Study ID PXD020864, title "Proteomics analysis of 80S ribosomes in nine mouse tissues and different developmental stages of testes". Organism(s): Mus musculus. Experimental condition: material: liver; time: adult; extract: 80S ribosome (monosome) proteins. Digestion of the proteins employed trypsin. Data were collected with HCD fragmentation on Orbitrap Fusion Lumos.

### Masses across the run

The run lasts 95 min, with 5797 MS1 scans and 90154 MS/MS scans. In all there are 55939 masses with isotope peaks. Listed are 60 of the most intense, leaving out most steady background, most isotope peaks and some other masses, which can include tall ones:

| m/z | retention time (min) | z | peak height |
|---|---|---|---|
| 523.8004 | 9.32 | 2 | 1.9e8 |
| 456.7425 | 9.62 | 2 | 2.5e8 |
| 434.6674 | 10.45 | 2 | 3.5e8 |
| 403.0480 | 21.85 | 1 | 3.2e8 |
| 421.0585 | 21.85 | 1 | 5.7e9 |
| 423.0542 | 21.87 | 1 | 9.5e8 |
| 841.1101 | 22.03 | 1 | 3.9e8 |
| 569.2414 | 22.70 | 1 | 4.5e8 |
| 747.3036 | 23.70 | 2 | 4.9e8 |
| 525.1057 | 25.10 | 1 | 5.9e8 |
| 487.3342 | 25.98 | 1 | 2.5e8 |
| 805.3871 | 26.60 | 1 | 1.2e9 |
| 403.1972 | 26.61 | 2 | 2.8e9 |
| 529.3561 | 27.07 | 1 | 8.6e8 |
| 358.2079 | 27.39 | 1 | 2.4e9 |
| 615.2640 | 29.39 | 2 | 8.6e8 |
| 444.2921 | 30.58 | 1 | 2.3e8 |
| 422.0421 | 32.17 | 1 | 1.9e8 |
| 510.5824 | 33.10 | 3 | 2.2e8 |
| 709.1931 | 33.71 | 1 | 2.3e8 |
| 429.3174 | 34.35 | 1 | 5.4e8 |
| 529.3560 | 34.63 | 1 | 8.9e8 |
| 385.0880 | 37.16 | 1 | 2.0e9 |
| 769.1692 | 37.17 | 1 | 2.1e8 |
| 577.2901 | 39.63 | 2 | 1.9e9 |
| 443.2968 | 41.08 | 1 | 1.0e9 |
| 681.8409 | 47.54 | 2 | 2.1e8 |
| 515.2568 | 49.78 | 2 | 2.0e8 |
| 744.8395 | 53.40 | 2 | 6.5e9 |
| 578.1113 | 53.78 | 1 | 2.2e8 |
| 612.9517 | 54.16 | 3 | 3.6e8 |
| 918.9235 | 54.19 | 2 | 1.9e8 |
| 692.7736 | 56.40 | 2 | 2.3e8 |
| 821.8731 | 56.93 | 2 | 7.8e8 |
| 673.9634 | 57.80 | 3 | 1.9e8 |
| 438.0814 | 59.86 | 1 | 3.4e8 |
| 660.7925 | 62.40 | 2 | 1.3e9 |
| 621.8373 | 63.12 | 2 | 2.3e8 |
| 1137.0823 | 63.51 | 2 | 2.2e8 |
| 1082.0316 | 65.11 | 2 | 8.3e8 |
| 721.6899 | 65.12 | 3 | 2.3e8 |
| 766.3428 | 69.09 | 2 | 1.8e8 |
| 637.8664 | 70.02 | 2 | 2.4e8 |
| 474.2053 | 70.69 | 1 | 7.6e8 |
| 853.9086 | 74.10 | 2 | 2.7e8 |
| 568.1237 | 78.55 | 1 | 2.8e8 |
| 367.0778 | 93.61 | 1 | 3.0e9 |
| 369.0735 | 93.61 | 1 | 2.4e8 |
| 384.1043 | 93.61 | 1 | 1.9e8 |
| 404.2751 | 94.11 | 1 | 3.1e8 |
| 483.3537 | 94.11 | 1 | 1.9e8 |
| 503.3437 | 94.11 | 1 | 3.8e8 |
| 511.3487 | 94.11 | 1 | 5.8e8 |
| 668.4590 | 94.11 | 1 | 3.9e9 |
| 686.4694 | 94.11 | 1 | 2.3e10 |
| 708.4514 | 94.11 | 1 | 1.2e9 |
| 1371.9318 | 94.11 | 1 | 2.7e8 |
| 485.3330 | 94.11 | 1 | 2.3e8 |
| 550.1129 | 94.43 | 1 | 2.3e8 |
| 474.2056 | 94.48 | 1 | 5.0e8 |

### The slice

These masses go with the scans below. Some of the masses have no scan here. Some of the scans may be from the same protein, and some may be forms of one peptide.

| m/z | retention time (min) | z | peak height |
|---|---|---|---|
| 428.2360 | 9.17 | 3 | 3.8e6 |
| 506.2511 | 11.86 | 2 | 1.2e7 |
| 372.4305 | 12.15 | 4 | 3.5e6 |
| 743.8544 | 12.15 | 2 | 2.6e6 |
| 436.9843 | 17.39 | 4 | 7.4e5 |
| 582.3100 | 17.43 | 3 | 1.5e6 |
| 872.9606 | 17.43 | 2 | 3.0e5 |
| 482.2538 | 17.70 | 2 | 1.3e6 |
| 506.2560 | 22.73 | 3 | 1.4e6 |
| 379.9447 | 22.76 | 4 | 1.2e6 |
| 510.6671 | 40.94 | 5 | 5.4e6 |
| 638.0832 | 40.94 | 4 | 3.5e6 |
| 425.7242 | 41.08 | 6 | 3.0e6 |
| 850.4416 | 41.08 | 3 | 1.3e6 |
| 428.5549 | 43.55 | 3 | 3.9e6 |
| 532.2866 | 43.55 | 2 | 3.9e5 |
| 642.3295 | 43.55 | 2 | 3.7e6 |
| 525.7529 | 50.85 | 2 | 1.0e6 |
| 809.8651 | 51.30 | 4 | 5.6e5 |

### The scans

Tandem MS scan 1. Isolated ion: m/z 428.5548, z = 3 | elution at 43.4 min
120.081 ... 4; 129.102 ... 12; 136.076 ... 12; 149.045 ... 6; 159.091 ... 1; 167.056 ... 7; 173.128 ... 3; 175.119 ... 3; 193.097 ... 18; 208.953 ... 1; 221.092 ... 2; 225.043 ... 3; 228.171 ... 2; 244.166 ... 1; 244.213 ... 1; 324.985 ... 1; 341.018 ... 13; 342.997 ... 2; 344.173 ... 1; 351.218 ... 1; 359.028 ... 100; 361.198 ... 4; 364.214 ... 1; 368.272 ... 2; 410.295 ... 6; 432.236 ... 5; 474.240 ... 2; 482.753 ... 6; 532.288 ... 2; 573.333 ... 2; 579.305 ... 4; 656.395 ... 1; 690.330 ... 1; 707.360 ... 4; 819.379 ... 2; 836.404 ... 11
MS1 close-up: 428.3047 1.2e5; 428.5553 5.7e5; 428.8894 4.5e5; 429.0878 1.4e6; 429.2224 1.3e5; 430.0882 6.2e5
Candidate sequences:
1) GYVKEQFAWR, 99%
Peaks accounted for:
120.081 ... 4 (F immonium); 129.102 ... 12 (?); 136.076 ... 12 (Y immonium); 149.045 ... 6 (?); 159.091 ... 1 (W immonium); 167.056 ... 7 (?); 173.128 ... 3 (?); 175.119 ... 3 (y1); 193.097 ... 18 (a2); 208.953 ... 1 (?); 221.092 ... 2 (b2); 225.043 ... 3 (?); 228.171 ... 2 (?); 244.166 ... 1 (?); 244.213 ... 1 (?); 324.985 ... 1 (?); 341.018 ... 13 (?); 342.997 ... 2 (?); 344.173 ... 1 (y2-NH3); 351.218 ... 1 (?); 359.028 ... 100 (?); 361.198 ... 4 (y2); 364.214 ... 1 (?); 368.272 ... 2 (?); 410.295 ... 6 (?); 432.236 ... 5 (y3); 474.240 ... 2 (y7-NH3^2); 482.753 ... 6 (y7^2); 532.288 ... 2 (y8^2); 573.333 ... 2 (?); 579.305 ... 4 (y4); 656.395 ... 1 (?); 690.330 ... 1 (y5-NH3); 707.360 ... 4 (y5); 819.379 ... 2 (y6-NH3); 836.404 ... 11 (y6)

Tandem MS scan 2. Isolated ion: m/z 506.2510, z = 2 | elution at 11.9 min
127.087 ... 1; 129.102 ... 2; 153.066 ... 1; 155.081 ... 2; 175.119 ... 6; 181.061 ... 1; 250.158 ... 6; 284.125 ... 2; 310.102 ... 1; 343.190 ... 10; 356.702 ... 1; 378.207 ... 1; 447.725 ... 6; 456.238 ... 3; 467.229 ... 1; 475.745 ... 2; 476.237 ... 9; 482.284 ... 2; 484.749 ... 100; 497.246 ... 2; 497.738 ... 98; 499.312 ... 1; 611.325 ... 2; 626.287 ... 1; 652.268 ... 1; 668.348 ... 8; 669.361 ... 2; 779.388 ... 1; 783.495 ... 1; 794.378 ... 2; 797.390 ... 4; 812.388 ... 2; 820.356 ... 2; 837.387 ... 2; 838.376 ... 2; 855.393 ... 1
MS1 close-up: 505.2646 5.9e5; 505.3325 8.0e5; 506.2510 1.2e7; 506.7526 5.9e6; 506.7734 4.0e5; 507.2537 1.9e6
Candidate sequences:
1) [Carbamyl]-GPEGERPAR, 85%
Peaks accounted for:
127.087 ... 1 (?); 129.102 ... 2 (?); 153.066 ... 1 (?); 155.081 ... 2 (?); 175.119 ... 6 (y1); 181.061 ... 1 (?); 250.158 ... 6 (y4^2); 284.125 ... 2 (int(PEG)); 310.102 ... 1 (?); 343.190 ... 10 (y6^2); 356.702 ... 1 (?); 378.207 ... 1 (?); 447.725 ... 6 (y8-NH3^2); 456.238 ... 3 (y8^2); 467.229 ... 1 (?); 475.745 ... 2 (?); 476.237 ... 9 (?); 482.284 ... 2 (y4-NH3); 484.749 ... 100 (?); 497.246 ... 2 (p-H2O^2); 497.738 ... 98 (p-NH3^2); 499.312 ... 1 (y4); 611.325 ... 2 (y5-NH3); 626.287 ... 1 (?); 652.268 ... 1 (b6-NH3); 668.348 ... 8 (y6-NH3); 669.361 ... 2 (?); 779.388 ... 1 (?); 783.495 ... 1 (?); 794.378 ... 2 (?); 797.390 ... 4 (y7-NH3); 812.388 ... 2 (?); 820.356 ... 2 (b8-NH3); 837.387 ... 2 (b8); 838.376 ... 2 (?); 855.393 ... 1 (?)

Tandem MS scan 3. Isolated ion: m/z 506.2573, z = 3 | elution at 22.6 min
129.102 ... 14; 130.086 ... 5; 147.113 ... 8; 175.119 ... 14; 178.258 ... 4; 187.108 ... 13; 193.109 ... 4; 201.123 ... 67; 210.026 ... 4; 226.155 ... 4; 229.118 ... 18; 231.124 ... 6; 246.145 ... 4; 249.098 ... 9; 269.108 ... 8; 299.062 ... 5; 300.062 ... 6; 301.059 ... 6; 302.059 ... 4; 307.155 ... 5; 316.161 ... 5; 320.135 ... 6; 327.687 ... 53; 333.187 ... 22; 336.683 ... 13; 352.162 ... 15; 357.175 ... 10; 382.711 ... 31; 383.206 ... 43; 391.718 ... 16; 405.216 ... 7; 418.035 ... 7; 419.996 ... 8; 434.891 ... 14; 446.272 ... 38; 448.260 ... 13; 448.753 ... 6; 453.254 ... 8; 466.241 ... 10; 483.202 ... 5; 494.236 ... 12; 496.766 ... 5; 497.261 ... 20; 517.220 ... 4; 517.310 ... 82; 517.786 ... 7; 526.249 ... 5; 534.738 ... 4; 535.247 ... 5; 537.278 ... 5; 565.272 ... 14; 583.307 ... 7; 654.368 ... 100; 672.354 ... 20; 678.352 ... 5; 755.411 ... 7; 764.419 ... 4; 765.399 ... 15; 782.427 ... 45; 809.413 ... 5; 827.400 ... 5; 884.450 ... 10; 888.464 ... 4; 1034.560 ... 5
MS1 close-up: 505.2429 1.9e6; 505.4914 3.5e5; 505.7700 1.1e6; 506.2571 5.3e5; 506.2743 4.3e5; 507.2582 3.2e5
Candidate sequences:
1) DVHMPKHPELADK, 90%
Peaks accounted for:
129.102 ... 14 (y1-H2O); 130.086 ... 5 (y1-NH3); 147.113 ... 8 (y1); 175.119 ... 14 (?); 178.258 ... 4 (?); 187.108 ... 13 (a2); 193.109 ... 4 (?); 201.123 ... 67 (?); 210.026 ... 4 (?); 226.155 ... 4 (?); 229.118 ... 18 (?); 231.124 ... 6 (?); 246.145 ... 4 (?); 249.098 ... 9 (?); 269.108 ... 8 (?); 299.062 ... 5 (?); 300.062 ... 6 (?); 301.059 ... 6 (?); 302.059 ... 4 (?); 307.155 ... 5 (?); 316.161 ... 5 (?); 320.135 ... 6 (?); 327.687 ... 53 (?); 333.187 ... 22 (?); 336.683 ... 13 (y6^2); 352.162 ... 15 (b3); 357.175 ... 10 (?); 382.711 ... 31 (?); 383.206 ... 43 (?); 391.718 ... 16 (?); 405.216 ... 7 (y7^2); 418.035 ... 7 (?); 419.996 ... 8 (?); 434.891 ... 14 (y11^3); 446.272 ... 38 (?); 448.260 ... 13 (?); 448.753 ... 6 (?); 453.254 ... 8 (?); 466.241 ... 10 (?); 483.202 ... 5 (b4); 494.236 ... 12 (?); 496.766 ... 5 (?); 497.261 ... 20 (?); 517.220 ... 4 (?); 517.310 ... 82 (?); 517.786 ... 7 (y9^2); 526.249 ... 5 (?); 534.738 ... 4 (?); 535.247 ... 5 (?); 537.278 ... 5 (?); 565.272 ... 14 (?); 583.307 ... 7 (y10^2); 654.368 ... 100 (?); 672.354 ... 20 (y6); 678.352 ... 5 (?); 755.411 ... 7 (?); 764.419 ... 4 (?); 765.399 ... 15 (?); 782.427 ... 45 (?); 809.413 ... 5 (y7); 827.400 ... 5 (b7-H2O); 884.450 ... 10 (?); 888.464 ... 4 (?); 1034.560 ... 5 (y9)
Another precursor seems to contribute: DIQHAISAR (2+, m/z 505.77): y1 175.119, b2 229.118, y3 333.187, b3 357.175, y4 446.272, b4 494.236, y5 517.310, b5 565.272, y6 654.368, y7 782.427

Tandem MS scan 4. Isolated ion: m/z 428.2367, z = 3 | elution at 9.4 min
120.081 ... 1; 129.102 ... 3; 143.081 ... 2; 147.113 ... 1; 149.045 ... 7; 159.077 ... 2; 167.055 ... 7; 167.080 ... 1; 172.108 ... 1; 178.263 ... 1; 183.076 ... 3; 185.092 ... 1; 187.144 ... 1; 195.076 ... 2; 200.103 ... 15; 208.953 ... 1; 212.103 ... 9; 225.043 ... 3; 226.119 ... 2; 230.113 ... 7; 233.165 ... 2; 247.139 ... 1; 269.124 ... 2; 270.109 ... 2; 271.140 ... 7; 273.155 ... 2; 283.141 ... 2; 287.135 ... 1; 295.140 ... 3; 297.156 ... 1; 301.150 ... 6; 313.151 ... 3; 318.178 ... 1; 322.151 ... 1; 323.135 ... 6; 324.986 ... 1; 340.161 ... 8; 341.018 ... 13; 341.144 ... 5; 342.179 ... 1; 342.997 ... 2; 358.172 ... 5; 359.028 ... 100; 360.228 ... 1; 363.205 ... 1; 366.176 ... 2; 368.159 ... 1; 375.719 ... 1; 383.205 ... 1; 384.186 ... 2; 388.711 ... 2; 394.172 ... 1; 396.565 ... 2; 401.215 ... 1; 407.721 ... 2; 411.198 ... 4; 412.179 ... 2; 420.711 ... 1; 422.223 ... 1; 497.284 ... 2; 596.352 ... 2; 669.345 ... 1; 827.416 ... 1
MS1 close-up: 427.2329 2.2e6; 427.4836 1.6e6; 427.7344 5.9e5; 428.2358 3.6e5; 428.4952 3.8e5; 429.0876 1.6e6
Candidate sequences:
1) ITQLSAPHC[Carbamidomethyl]KK, 90%
Peaks accounted for:
120.081 ... 1 (?); 129.102 ... 3 (y1-H2O); 143.081 ... 2 (?); 147.113 ... 1 (y1); 149.045 ... 7 (?); 159.077 ... 2 (?); 167.055 ... 7 (?); 167.080 ... 1 (?); 172.108 ... 1 (?); 178.263 ... 1 (?); 183.076 ... 3 (?); 185.092 ... 1 (?); 187.144 ... 1 (a2); 195.076 ... 2 (?); 200.103 ... 15 (?); 208.953 ... 1 (?); 212.103 ... 9 (?); 225.043 ... 3 (?); 226.119 ... 2 (?); 230.113 ... 7 (?); 233.165 ... 2 (?); 247.139 ... 1 (?); 269.124 ... 2 (?); 270.109 ... 2 (?); 271.140 ... 7 (?); 273.155 ... 2 (?); 283.141 ... 2 (?); 287.135 ... 1 (?); 295.140 ... 3 (?); 297.156 ... 1 (?); 301.150 ... 6 (?); 313.151 ... 3 (?); 318.178 ... 1 (?); 322.151 ... 1 (?); 323.135 ... 6 (?); 324.986 ... 1 (?); 340.161 ... 8 (?); 341.018 ... 13 (?); 341.144 ... 5 (?); 342.179 ... 1 (?); 342.997 ... 2 (?); 358.172 ... 5 (?); 359.028 ... 100 (?); 360.228 ... 1 (?); 363.205 ... 1 (?); 366.176 ... 2 (?); 368.159 ... 1 (?); 375.719 ... 1 (?); 383.205 ... 1 (?); 384.186 ... 2 (?); 388.711 ... 2 (?); 394.172 ... 1 (?); 396.565 ... 2 (?); 401.215 ... 1 (?); 407.721 ... 2 (?); 411.198 ... 4 (?); 412.179 ... 2 (?); 420.711 ... 1 (?); 422.223 ... 1 (?); 497.284 ... 2 (?); 596.352 ... 2 (?); 669.345 ... 1 (y5); 827.416 ... 1 (y7)

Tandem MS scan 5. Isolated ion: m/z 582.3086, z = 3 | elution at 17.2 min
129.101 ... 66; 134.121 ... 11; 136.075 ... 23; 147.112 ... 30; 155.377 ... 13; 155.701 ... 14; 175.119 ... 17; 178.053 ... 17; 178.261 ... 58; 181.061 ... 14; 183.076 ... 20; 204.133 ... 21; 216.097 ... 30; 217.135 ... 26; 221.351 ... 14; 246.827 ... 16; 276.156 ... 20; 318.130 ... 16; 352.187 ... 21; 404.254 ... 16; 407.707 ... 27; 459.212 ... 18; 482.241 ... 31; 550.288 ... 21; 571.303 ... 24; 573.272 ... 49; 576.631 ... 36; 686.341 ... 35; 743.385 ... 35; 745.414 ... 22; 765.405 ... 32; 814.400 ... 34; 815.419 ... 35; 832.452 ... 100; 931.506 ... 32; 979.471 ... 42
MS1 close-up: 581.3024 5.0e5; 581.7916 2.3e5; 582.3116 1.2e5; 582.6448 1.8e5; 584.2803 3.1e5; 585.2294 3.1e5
Candidate sequences:
1) SQDKLNQVSNNIKEK, 99%
Peaks accounted for:
129.101 ... 66 (y1-H2O); 134.121 ... 11 (?); 136.075 ... 23 (?); 147.112 ... 30 (y1); 155.377 ... 13 (?); 155.701 ... 14 (?); 175.119 ... 17 (?); 178.053 ... 17 (?); 178.261 ... 58 (?); 181.061 ... 14 (?); 183.076 ... 20 (?); 204.133 ... 21 (?); 216.097 ... 30 (b2); 217.135 ... 26 (?); 221.351 ... 14 (?); 246.827 ... 16 (?); 276.156 ... 20 (y2); 318.130 ... 16 (?); 352.187 ... 21 (?); 404.254 ... 16 (y3); 407.707 ... 27 (b7^2); 459.212 ... 18 (b4); 482.241 ... 31 (?); 550.288 ... 21 (?); 571.303 ... 24 (?); 573.272 ... 49 (?); 576.631 ... 36 (p-NH3^3); 686.341 ... 35 (b6); 743.385 ... 35 (?); 745.414 ... 22 (y6); 765.405 ... 32 (y13^2); 814.400 ... 34 (b7); 815.419 ... 35 (y7-NH3); 832.452 ... 100 (y7); 931.506 ... 32 (y8); 979.471 ... 42 (?)

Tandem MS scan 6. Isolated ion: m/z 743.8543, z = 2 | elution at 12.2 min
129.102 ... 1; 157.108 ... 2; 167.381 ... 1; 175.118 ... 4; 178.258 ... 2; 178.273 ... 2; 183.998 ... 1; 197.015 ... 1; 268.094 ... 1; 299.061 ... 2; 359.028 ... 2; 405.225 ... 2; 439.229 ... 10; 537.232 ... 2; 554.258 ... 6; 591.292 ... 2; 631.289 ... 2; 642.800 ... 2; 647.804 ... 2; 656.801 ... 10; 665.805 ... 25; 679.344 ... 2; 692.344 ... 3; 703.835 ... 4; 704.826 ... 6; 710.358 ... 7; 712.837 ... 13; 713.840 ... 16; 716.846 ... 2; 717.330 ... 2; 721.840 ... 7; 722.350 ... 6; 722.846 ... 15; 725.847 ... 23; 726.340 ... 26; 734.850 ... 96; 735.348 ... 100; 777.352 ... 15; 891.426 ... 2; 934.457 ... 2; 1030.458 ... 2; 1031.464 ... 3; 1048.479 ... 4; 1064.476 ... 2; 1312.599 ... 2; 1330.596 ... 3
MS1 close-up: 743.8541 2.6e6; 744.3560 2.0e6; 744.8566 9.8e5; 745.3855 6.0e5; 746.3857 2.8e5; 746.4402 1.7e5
Candidate sequences:
1) FTRGEADRDTYR, 99%
Peaks accounted for:
129.102 ... 1 (?); 157.108 ... 2 (y1-H2O); 167.381 ... 1 (?); 175.118 ... 4 (y1); 178.258 ... 2 (?); 178.273 ... 2 (?); 183.998 ... 1 (?); 197.015 ... 1 (?); 268.094 ... 1 (?); 299.061 ... 2 (?); 359.028 ... 2 (?); 405.225 ... 2 (b3); 439.229 ... 10 (y3); 537.232 ... 2 (y4-NH3); 554.258 ... 6 (y4); 591.292 ... 2 (b5); 631.289 ... 2 (?); 642.800 ... 2 (?); 647.804 ... 2 (?); 656.801 ... 10 (b11^2); 665.805 ... 25 (?); 679.344 ... 2 (?); 692.344 ... 3 (y5-H2O); 703.835 ... 4 (?); 704.826 ... 6 (?); 710.358 ... 7 (y5); 712.837 ... 13 (?); 713.840 ... 16 (?); 716.846 ... 2 (?); 717.330 ... 2 (?); 721.840 ... 7 (?); 722.350 ... 6 (?); 722.846 ... 15 (?); 725.847 ... 23 (?); 726.340 ... 26 (?); 734.850 ... 96 (p-H2O^2); 735.348 ... 100 (p-NH3^2); 777.352 ... 15 (b7); 891.426 ... 2 (?); 934.457 ... 2 (?); 1030.458 ... 2 (?); 1031.464 ... 3 (b9-NH3); 1048.479 ... 4 (b9); 1064.476 ... 2 (y9-H2O); 1312.599 ... 2 (b11); 1330.596 ... 3 (?)

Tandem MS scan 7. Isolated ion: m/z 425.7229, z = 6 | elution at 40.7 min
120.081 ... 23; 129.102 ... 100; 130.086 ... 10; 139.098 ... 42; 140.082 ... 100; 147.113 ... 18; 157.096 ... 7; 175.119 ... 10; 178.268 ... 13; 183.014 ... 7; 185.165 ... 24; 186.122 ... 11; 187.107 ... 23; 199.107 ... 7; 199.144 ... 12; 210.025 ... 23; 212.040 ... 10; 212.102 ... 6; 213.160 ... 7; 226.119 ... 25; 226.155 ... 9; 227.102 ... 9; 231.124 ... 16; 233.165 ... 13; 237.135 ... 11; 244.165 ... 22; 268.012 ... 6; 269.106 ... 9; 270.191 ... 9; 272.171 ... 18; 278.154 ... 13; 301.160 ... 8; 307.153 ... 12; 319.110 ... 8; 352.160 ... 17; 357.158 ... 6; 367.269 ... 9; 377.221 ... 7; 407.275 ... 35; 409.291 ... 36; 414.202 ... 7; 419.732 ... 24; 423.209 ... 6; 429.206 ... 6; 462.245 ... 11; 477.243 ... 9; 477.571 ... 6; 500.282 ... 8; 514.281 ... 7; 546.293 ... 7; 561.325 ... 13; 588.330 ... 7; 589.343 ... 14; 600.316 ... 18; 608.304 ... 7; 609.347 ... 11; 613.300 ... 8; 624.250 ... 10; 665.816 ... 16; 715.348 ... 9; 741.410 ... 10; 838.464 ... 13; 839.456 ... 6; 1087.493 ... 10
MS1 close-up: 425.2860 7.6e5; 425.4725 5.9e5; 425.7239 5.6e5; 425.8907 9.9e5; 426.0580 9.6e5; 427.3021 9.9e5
Candidate sequences:
1) DVHMPKHPELADKNVPNLHVMK, 90%
Peaks accounted for:
120.081 ... 23 (?); 129.102 ... 100 (y1-H2O); 130.086 ... 10 (y1-NH3); 139.098 ... 42 (?); 140.082 ... 100 (?); 147.113 ... 18 (y1); 157.096 ... 7 (?); 175.119 ... 10 (?); 178.268 ... 13 (?); 183.014 ... 7 (?); 185.165 ... 24 (?); 186.122 ... 11 (?); 187.107 ... 23 (a2); 199.107 ... 7 (?); 199.144 ... 12 (?); 210.025 ... 23 (?); 212.040 ... 10 (?); 212.102 ... 6 (?); 213.160 ... 7 (?); 226.119 ... 25 (?); 226.155 ... 9 (?); 227.102 ... 9 (?); 231.124 ... 16 (?); 233.165 ... 13 (?); 237.135 ... 11 (?); 244.165 ... 22 (?); 268.012 ... 6 (?); 269.106 ... 9 (?); 270.191 ... 9 (?); 272.171 ... 18 (?); 278.154 ... 13 (y2); 301.160 ... 8 (?); 307.153 ... 12 (?); 319.110 ... 8 (?); 352.160 ... 17 (b3); 357.158 ... 6 (?); 367.269 ... 9 (?); 377.221 ... 7 (y3); 407.275 ... 35 (?); 409.291 ... 36 (?); 414.202 ... 7 (b7-H2O^2); 419.732 ... 24 (y7^2); 423.209 ... 6 (b7^2); 429.206 ... 6 (?); 462.245 ... 11 (?); 477.243 ... 9 (?); 477.571 ... 6 (?); 500.282 ... 8 (?); 514.281 ... 7 (y4); 546.293 ... 7 (?); 561.325 ... 13 (?); 588.330 ... 7 (?); 589.343 ... 14 (?); 600.316 ... 18 (?); 608.304 ... 7 (?); 609.347 ... 11 (?); 613.300 ... 8 (?); 624.250 ... 10 (?); 665.816 ... 16 (?); 715.348 ... 9 (?); 741.410 ... 10 (y6); 838.464 ... 13 (y7); 839.456 ... 6 (?); 1087.493 ... 10 (?)

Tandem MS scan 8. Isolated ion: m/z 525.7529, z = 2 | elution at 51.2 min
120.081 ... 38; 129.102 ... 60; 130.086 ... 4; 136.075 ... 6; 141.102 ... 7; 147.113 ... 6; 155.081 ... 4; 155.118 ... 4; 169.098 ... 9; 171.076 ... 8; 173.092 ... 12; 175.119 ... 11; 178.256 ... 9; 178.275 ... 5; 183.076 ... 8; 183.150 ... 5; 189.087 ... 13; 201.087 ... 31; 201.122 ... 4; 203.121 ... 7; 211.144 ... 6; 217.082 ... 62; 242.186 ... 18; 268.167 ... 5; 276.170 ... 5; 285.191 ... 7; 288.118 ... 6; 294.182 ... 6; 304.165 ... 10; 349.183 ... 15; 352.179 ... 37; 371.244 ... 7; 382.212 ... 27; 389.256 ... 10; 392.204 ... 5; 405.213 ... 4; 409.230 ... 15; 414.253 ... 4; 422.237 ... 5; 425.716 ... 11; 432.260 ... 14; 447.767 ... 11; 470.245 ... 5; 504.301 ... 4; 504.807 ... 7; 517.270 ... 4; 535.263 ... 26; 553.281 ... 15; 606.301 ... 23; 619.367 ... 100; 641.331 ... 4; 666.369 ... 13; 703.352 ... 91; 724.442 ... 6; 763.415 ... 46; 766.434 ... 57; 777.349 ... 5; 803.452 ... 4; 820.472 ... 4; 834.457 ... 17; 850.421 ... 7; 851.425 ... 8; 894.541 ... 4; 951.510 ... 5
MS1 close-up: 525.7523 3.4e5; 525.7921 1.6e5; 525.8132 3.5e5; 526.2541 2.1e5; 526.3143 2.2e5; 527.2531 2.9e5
Candidate sequences:
1) EAFPAWSSR, 99%
Peaks accounted for:
120.081 ... 38 (F immonium); 129.102 ... 60 (?); 130.086 ... 4 (?); 136.075 ... 6 (?); 141.102 ... 7 (?); 147.113 ... 6 (?); 155.081 ... 4 (?); 155.118 ... 4 (?); 169.098 ... 9 (?); 171.076 ... 8 (?); 173.092 ... 12 (a2); 175.119 ... 11 (y1); 178.256 ... 9 (?); 178.275 ... 5 (?); 183.076 ... 8 (b2-H2O); 183.150 ... 5 (?); 189.087 ... 13 (?); 201.087 ... 31 (b2); 201.122 ... 4 (?); 203.121 ... 7 (?); 211.144 ... 6 (?); 217.082 ... 62 (?); 242.186 ... 18 (?); 268.167 ... 5 (?); 276.170 ... 5 (?); 285.191 ... 7 (?); 288.118 ... 6 (?); 294.182 ... 6 (?); 304.165 ... 10 (?); 349.183 ... 15 (y3); 352.179 ... 37 (y6^2); 371.244 ... 7 (?); 382.212 ... 27 (?); 389.256 ... 10 (?); 392.204 ... 5 (?); 405.213 ... 4 (?); 409.230 ... 15 (?); 414.253 ... 4 (?); 422.237 ... 5 (?); 425.716 ... 11 (y7^2); 432.260 ... 14 (?); 447.767 ... 11 (?); 470.245 ... 5 (?); 504.301 ... 4 (?); 504.807 ... 7 (?); 517.270 ... 4 (?); 535.263 ... 26 (y4); 553.281 ... 15 (?); 606.301 ... 23 (y5); 619.367 ... 100 (?); 641.331 ... 4 (?); 666.369 ... 13 (?); 703.352 ... 91 (y6); 724.442 ... 6 (?); 763.415 ... 46 (?); 766.434 ... 57 (?); 777.349 ... 5 (?); 803.452 ... 4 (?); 820.472 ... 4 (?); 834.457 ... 17 (?); 850.421 ... 7 (y7); 851.425 ... 8 (y7 isotope); 894.541 ... 4 (?); 951.510 ... 5 (?)

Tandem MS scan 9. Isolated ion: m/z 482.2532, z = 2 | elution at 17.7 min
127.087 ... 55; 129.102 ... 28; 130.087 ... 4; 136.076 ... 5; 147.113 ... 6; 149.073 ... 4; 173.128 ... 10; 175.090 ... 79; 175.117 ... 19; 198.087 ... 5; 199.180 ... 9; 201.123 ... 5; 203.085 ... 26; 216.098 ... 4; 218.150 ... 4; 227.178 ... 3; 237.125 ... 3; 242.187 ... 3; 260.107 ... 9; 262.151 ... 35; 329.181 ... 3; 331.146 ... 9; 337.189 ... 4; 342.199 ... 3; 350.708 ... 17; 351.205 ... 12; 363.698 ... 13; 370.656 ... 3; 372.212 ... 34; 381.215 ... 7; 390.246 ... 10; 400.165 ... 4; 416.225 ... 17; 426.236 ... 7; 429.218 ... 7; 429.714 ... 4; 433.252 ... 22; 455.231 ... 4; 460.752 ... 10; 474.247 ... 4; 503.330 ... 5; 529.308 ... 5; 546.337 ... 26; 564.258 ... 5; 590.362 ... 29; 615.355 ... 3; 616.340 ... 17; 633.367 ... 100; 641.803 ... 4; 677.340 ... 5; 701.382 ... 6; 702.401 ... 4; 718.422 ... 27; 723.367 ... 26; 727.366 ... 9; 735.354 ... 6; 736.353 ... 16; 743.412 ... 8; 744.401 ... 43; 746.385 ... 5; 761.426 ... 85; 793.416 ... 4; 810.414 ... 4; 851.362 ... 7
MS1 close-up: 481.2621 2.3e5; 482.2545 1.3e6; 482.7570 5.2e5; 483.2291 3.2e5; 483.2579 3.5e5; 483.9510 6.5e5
Candidate sequences:
1) AMQSLK[Carbamyl]SR, 90%
Peaks accounted for:
127.087 ... 55 (?); 129.102 ... 28 (?); 130.087 ... 4 (?); 136.076 ... 5 (?); 147.113 ... 6 (?); 149.073 ... 4 (?); 173.128 ... 10 (int(SL-CO)); 175.090 ... 79 (a2); 175.117 ... 19 (y1); 198.087 ... 5 (int(QS-H2O)); 199.180 ... 9 (?); 201.123 ... 5 (int(SL)); 203.085 ... 26 (b2); 216.098 ... 4 (int(QS)); 218.150 ... 4 (?); 227.178 ... 3 (?); 237.125 ... 3 (?); 242.187 ... 3 (?); 260.107 ... 9 (int(MQ)); 262.151 ... 35 (y2); 329.181 ... 3 (int(QSL)); 331.146 ... 9 (b3); 337.189 ... 4 (?); 342.199 ... 3 (?); 350.708 ... 17 (?); 351.205 ... 12 (?); 363.698 ... 13 (?); 370.656 ... 3 (?); 372.212 ... 34 (y6-H2O^2); 381.215 ... 7 (y6^2); 390.246 ... 10 (?); 400.165 ... 4 (b4-H2O); 416.225 ... 17 (y3-NH3); 426.236 ... 7 (?); 429.218 ... 7 (?); 429.714 ... 4 (?); 433.252 ... 22 (y3); 455.231 ... 4 (?); 460.752 ... 10 (?); 474.247 ... 4 (?); 503.330 ... 5 (?); 529.308 ... 5 (y4-NH3); 546.337 ... 26 (y4); 564.258 ... 5 (?); 590.362 ... 29 (?); 615.355 ... 3 (y5-H2O); 616.340 ... 17 (y5-NH3); 633.367 ... 100 (y5); 641.803 ... 4 (?); 677.340 ... 5 (?); 701.382 ... 6 (?); 702.401 ... 4 (?); 718.422 ... 27 (?); 723.367 ... 26 (?); 727.366 ... 9 (?); 735.354 ... 6 (?); 736.353 ... 16 (?); 743.412 ... 8 (y6-H2O); 744.401 ... 43 (y6-NH3); 746.385 ... 5 (?); 761.426 ... 85 (y6); 793.416 ... 4 (?); 810.414 ... 4 (?); 851.362 ... 7 (?)

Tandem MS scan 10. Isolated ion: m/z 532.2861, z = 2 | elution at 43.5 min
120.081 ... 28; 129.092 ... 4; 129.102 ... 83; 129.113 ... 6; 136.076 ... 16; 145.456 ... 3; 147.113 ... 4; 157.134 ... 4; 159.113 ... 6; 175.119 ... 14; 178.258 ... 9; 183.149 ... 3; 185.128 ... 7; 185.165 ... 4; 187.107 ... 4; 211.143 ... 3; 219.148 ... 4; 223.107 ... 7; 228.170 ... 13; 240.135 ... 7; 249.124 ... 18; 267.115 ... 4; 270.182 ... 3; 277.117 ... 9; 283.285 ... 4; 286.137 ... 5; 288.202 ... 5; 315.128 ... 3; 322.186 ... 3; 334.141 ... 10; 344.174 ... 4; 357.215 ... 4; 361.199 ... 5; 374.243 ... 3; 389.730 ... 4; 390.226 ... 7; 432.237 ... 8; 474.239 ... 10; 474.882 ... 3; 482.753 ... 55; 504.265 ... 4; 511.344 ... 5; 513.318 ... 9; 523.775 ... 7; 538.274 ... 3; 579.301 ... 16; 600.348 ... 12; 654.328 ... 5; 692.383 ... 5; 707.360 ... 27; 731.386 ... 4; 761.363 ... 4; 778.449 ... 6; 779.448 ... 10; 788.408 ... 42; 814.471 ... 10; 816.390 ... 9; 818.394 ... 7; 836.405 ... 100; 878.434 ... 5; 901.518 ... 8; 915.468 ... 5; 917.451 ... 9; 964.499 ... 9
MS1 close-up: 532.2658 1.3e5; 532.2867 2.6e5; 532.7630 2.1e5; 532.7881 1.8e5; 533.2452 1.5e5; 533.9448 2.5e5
Against scan 1, this peptide measures about 220.08 Da lighter. The two peak together, so the shorter may have broken off the longer in the ion source. The peaks in common include that scan's y1, y2, y3, y4, y5, y6 and y7^2.
Candidate sequences:
1) VKEQFAWR, 99%
Peaks accounted for:
120.081 ... 28 (F immonium); 129.092 ... 4 (?); 129.102 ... 83 (?); 129.113 ... 6 (R immonium); 136.076 ... 16 (?); 145.456 ... 3 (?); 147.113 ... 4 (?); 157.134 ... 4 (?); 159.113 ... 6 (?); 175.119 ... 14 (y1); 178.258 ... 9 (?); 183.149 ... 3 (?); 185.128 ... 7 (?); 185.165 ... 4 (?); 187.107 ... 4 (?); 211.143 ... 3 (b2-NH3); 219.148 ... 4 (?); 223.107 ... 7 (?); 228.170 ... 13 (b2); 240.135 ... 7 (?); 249.124 ... 18 (?); 267.115 ... 4 (?); 270.182 ... 3 (?); 277.117 ... 9 (?); 283.285 ... 4 (?); 286.137 ... 5 (?); 288.202 ... 5 (?); 315.128 ... 3 (?); 322.186 ... 3 (?); 334.141 ... 10 (?); 344.174 ... 4 (y2-NH3); 357.215 ... 4 (b3); 361.199 ... 5 (y2); 374.243 ... 3 (?); 389.730 ... 4 (?); 390.226 ... 7 (?); 432.237 ... 8 (y3); 474.239 ... 10 (y7-NH3^2); 474.882 ... 3 (?); 482.753 ... 55 (y7^2); 504.265 ... 4 (?); 511.344 ... 5 (?); 513.318 ... 9 (?); 523.775 ... 7 (p-NH3^2); 538.274 ... 3 (?); 579.301 ... 16 (y4); 600.348 ... 12 (?); 654.328 ... 5 (?); 692.383 ... 5 (?); 707.360 ... 27 (y5); 731.386 ... 4 (?); 761.363 ... 4 (?); 778.449 ... 6 (?); 779.448 ... 10 (?); 788.408 ... 42 (?); 814.471 ... 10 (?); 816.390 ... 9 (?); 818.394 ... 7 (y6-H2O); 836.405 ... 100 (y6); 878.434 ... 5 (?); 901.518 ... 8 (?); 915.468 ... 5 (?); 917.451 ... 9 (?); 964.499 ... 9 (y7)

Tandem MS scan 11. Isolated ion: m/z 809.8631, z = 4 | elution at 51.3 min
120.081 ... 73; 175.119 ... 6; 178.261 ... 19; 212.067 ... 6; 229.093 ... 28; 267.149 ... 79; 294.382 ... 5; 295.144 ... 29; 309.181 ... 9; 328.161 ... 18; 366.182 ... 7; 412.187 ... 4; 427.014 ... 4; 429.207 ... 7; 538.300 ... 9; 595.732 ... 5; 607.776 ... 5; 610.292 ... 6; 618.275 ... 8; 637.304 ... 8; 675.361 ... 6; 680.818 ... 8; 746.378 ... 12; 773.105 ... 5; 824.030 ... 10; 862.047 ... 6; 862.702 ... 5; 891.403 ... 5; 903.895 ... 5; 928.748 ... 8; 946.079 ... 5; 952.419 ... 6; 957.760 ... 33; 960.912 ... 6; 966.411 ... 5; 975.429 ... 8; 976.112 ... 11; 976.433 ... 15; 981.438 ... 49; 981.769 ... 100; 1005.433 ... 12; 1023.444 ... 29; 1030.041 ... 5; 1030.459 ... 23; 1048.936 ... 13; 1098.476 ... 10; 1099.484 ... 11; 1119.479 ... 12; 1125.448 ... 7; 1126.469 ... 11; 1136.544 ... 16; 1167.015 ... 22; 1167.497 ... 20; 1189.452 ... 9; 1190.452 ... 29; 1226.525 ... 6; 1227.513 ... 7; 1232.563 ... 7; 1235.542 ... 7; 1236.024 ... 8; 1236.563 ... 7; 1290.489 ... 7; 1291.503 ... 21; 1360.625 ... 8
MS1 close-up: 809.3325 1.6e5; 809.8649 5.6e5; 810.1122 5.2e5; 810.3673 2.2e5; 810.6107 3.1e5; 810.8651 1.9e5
Candidate sequences:
1) FFASSNLHHVSEC[Carbamidomethyl]TQMSHLGC[Carbamidomethyl]MHYTVR, 99%
Peaks accounted for:
120.081 ... 73 (F immonium); 175.119 ... 6 (y1); 178.261 ... 19 (?); 212.067 ... 6 (?); 229.093 ... 28 (?); 267.149 ... 79 (a2); 294.382 ... 5 (?); 295.144 ... 29 (b2); 309.181 ... 9 (?); 328.161 ... 18 (?); 366.182 ... 7 (b3); 412.187 ... 4 (?); 427.014 ... 4 (?); 429.207 ... 7 (?); 538.300 ... 9 (y4); 595.732 ... 5 (?); 607.776 ... 5 (?); 610.292 ... 6 (?); 618.275 ... 8 (?); 637.304 ... 8 (y10^2); 675.361 ... 6 (y5); 680.818 ... 8 (y11^2); 746.378 ... 12 (?); 773.105 ... 5 (?); 824.030 ... 10 (y20^3); 862.047 ... 6 (?); 862.702 ... 5 (?); 891.403 ... 5 (?); 903.895 ... 5 (?); 928.748 ... 8 (y23^3); 946.079 ... 5 (?); 952.419 ... 6 (?); 957.760 ... 33 (y24^3); 960.912 ... 6 (?); 966.411 ... 5 (?); 975.429 ... 8 (?); 976.112 ... 11 (?); 976.433 ... 15 (?); 981.438 ... 49 (y25^3); 981.769 ... 100 (y25^3 isotope); 1005.433 ... 12 (y16^2); 1023.444 ... 29 (y8); 1030.041 ... 5 (?); 1030.459 ... 23 (y26^3); 1048.936 ... 13 (y17^2); 1098.476 ... 10 (y18^2); 1099.484 ... 11 (?); 1119.479 ... 12 (?); 1125.448 ... 7 (?); 1126.469 ... 11 (?); 1136.544 ... 16 (y9); 1167.015 ... 22 (y19^2); 1167.497 ... 20 (?); 1189.452 ... 9 (?); 1190.452 ... 29 (?); 1226.525 ... 6 (y20-H2O^2); 1227.513 ... 7 (?); 1232.563 ... 7 (?); 1235.542 ... 7 (y20^2); 1236.024 ... 8 (?); 1236.563 ... 7 (?); 1290.489 ... 7 (?); 1291.503 ... 21 (?); 1360.625 ... 8 (y11)

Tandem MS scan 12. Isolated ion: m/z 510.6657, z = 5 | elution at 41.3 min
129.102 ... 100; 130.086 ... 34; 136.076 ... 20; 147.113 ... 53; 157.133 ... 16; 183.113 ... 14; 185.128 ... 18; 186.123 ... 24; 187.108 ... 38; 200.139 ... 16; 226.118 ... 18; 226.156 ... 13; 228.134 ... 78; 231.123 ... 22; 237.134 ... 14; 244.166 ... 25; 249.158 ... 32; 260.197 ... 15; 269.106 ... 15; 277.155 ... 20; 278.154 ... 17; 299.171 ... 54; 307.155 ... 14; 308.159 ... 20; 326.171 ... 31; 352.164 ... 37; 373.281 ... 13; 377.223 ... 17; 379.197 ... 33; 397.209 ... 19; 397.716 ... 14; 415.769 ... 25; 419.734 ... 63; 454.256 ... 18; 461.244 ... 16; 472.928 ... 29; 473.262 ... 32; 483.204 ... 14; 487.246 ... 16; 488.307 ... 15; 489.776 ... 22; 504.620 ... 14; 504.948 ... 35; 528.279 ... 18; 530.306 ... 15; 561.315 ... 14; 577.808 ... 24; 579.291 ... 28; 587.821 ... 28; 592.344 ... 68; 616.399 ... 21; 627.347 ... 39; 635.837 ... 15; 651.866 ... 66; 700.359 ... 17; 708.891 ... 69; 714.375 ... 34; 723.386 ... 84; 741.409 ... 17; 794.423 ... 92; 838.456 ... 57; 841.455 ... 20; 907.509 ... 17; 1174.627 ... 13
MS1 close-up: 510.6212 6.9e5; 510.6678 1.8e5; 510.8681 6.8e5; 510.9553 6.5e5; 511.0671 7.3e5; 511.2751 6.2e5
Same neutral mass as scan 7, at another charge. The peaks in common include that scan's b3, y1, y2, y3, y6, y7 and y7^2.
Candidate sequences:
1) DVHMPKHPELADKNVPNLHVMK, 90%
Peaks accounted for:
129.102 ... 100 (y1-H2O); 130.086 ... 34 (y1-NH3); 136.076 ... 20 (?); 147.113 ... 53 (y1); 157.133 ... 16 (?); 183.113 ... 14 (?); 185.128 ... 18 (?); 186.123 ... 24 (?); 187.108 ... 38 (a2); 200.139 ... 16 (?); 226.118 ... 18 (?); 226.156 ... 13 (?); 228.134 ... 78 (?); 231.123 ... 22 (?); 237.134 ... 14 (?); 244.166 ... 25 (?); 249.158 ... 32 (?); 260.197 ... 15 (?); 269.106 ... 15 (?); 277.155 ... 20 (?); 278.154 ... 17 (y2); 299.171 ... 54 (?); 307.155 ... 14 (?); 308.159 ... 20 (?); 326.171 ... 31 (?); 352.164 ... 37 (b3); 373.281 ... 13 (?); 377.223 ... 17 (y3); 379.197 ... 33 (?); 397.209 ... 19 (?); 397.716 ... 14 (?); 415.769 ... 25 (?); 419.734 ... 63 (y7^2); 454.256 ... 18 (?); 461.244 ... 16 (?); 472.928 ... 29 (?); 473.262 ... 32 (?); 483.204 ... 14 (b4); 487.246 ... 16 (?); 488.307 ... 15 (?); 489.776 ... 22 (?); 504.620 ... 14 (?); 504.948 ... 35 (?); 528.279 ... 18 (?); 530.306 ... 15 (?); 561.315 ... 14 (?); 577.808 ... 24 (?); 579.291 ... 28 (?); 587.821 ... 28 (?); 592.344 ... 68 (?); 616.399 ... 21 (?); 627.347 ... 39 (?); 635.837 ... 15 (?); 651.866 ... 66 (?); 700.359 ... 17 (?); 708.891 ... 69 (?); 714.375 ... 34 (?); 723.386 ... 84 (?); 741.409 ... 17 (y6); 794.423 ... 92 (?); 838.456 ... 57 (y7); 841.455 ... 20 (?); 907.509 ... 17 (?); 1174.627 ... 13 (?)

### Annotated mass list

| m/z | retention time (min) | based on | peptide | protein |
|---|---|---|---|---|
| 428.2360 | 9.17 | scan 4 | ITQLSAPHC[Carbamidomethyl]KK | Aldh8a1 |
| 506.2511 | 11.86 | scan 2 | [Carbamyl]-GPEGERPAR | Rps10 |
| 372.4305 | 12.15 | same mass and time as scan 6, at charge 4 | FTRGEADRDTYR | Rps10 |
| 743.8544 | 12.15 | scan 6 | FTRGEADRDTYR | Rps10 |
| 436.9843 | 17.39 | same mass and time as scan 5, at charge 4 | SQDKLNQVSNNIKEK | Hsd17b12 |
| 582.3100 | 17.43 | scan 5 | SQDKLNQVSNNIKEK | Hsd17b12 |
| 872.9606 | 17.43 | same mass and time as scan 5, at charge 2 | SQDKLNQVSNNIKEK | Hsd17b12 |
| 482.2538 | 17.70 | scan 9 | AMQSLK[Carbamyl]SR | Rps10 |
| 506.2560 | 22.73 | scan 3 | DVHMPKHPELADK | Rps10 |
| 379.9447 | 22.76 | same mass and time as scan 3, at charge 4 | DVHMPKHPELADK | Rps10 |
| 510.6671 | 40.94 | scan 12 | DVHMPKHPELADKNVPNLHVMK | Rps10 |
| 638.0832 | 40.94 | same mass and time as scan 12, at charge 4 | DVHMPKHPELADKNVPNLHVMK | Rps10 |
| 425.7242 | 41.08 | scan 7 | DVHMPKHPELADKNVPNLHVMK | Rps10 |
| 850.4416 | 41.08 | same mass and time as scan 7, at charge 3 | DVHMPKHPELADKNVPNLHVMK | Rps10 |
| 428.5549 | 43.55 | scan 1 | GYVKEQFAWR | Rps10 |
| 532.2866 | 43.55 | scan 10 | VKEQFAWR | Rps10 |
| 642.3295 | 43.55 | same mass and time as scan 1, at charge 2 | GYVKEQFAWR | Rps10 |
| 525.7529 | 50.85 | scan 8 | EAFPAWSSR | Aldh8a1 |
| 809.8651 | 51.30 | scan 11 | FFASSNLHHVSEC[Carbamidomethyl]TQMSHLGC[Carbamidomethyl]MHYTVR | Aldh8a1 |

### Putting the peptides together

- Scans 1, 2, 3, 6, 7, 9, 10 and 12: 7 peptides of Small ribosomal subunit protein eS10 (Rps10, P63325). These scans cover residues 26-65 and 108-128 of its 165 residues.
- Scans 4, 8 and 11: 3 peptides of 2-aminomuconic semialdehyde dehydrogenase (Aldh8a1, Q8BH00). These scans cover residues 56-64, 116-142 and 239-249 of its 487 residues.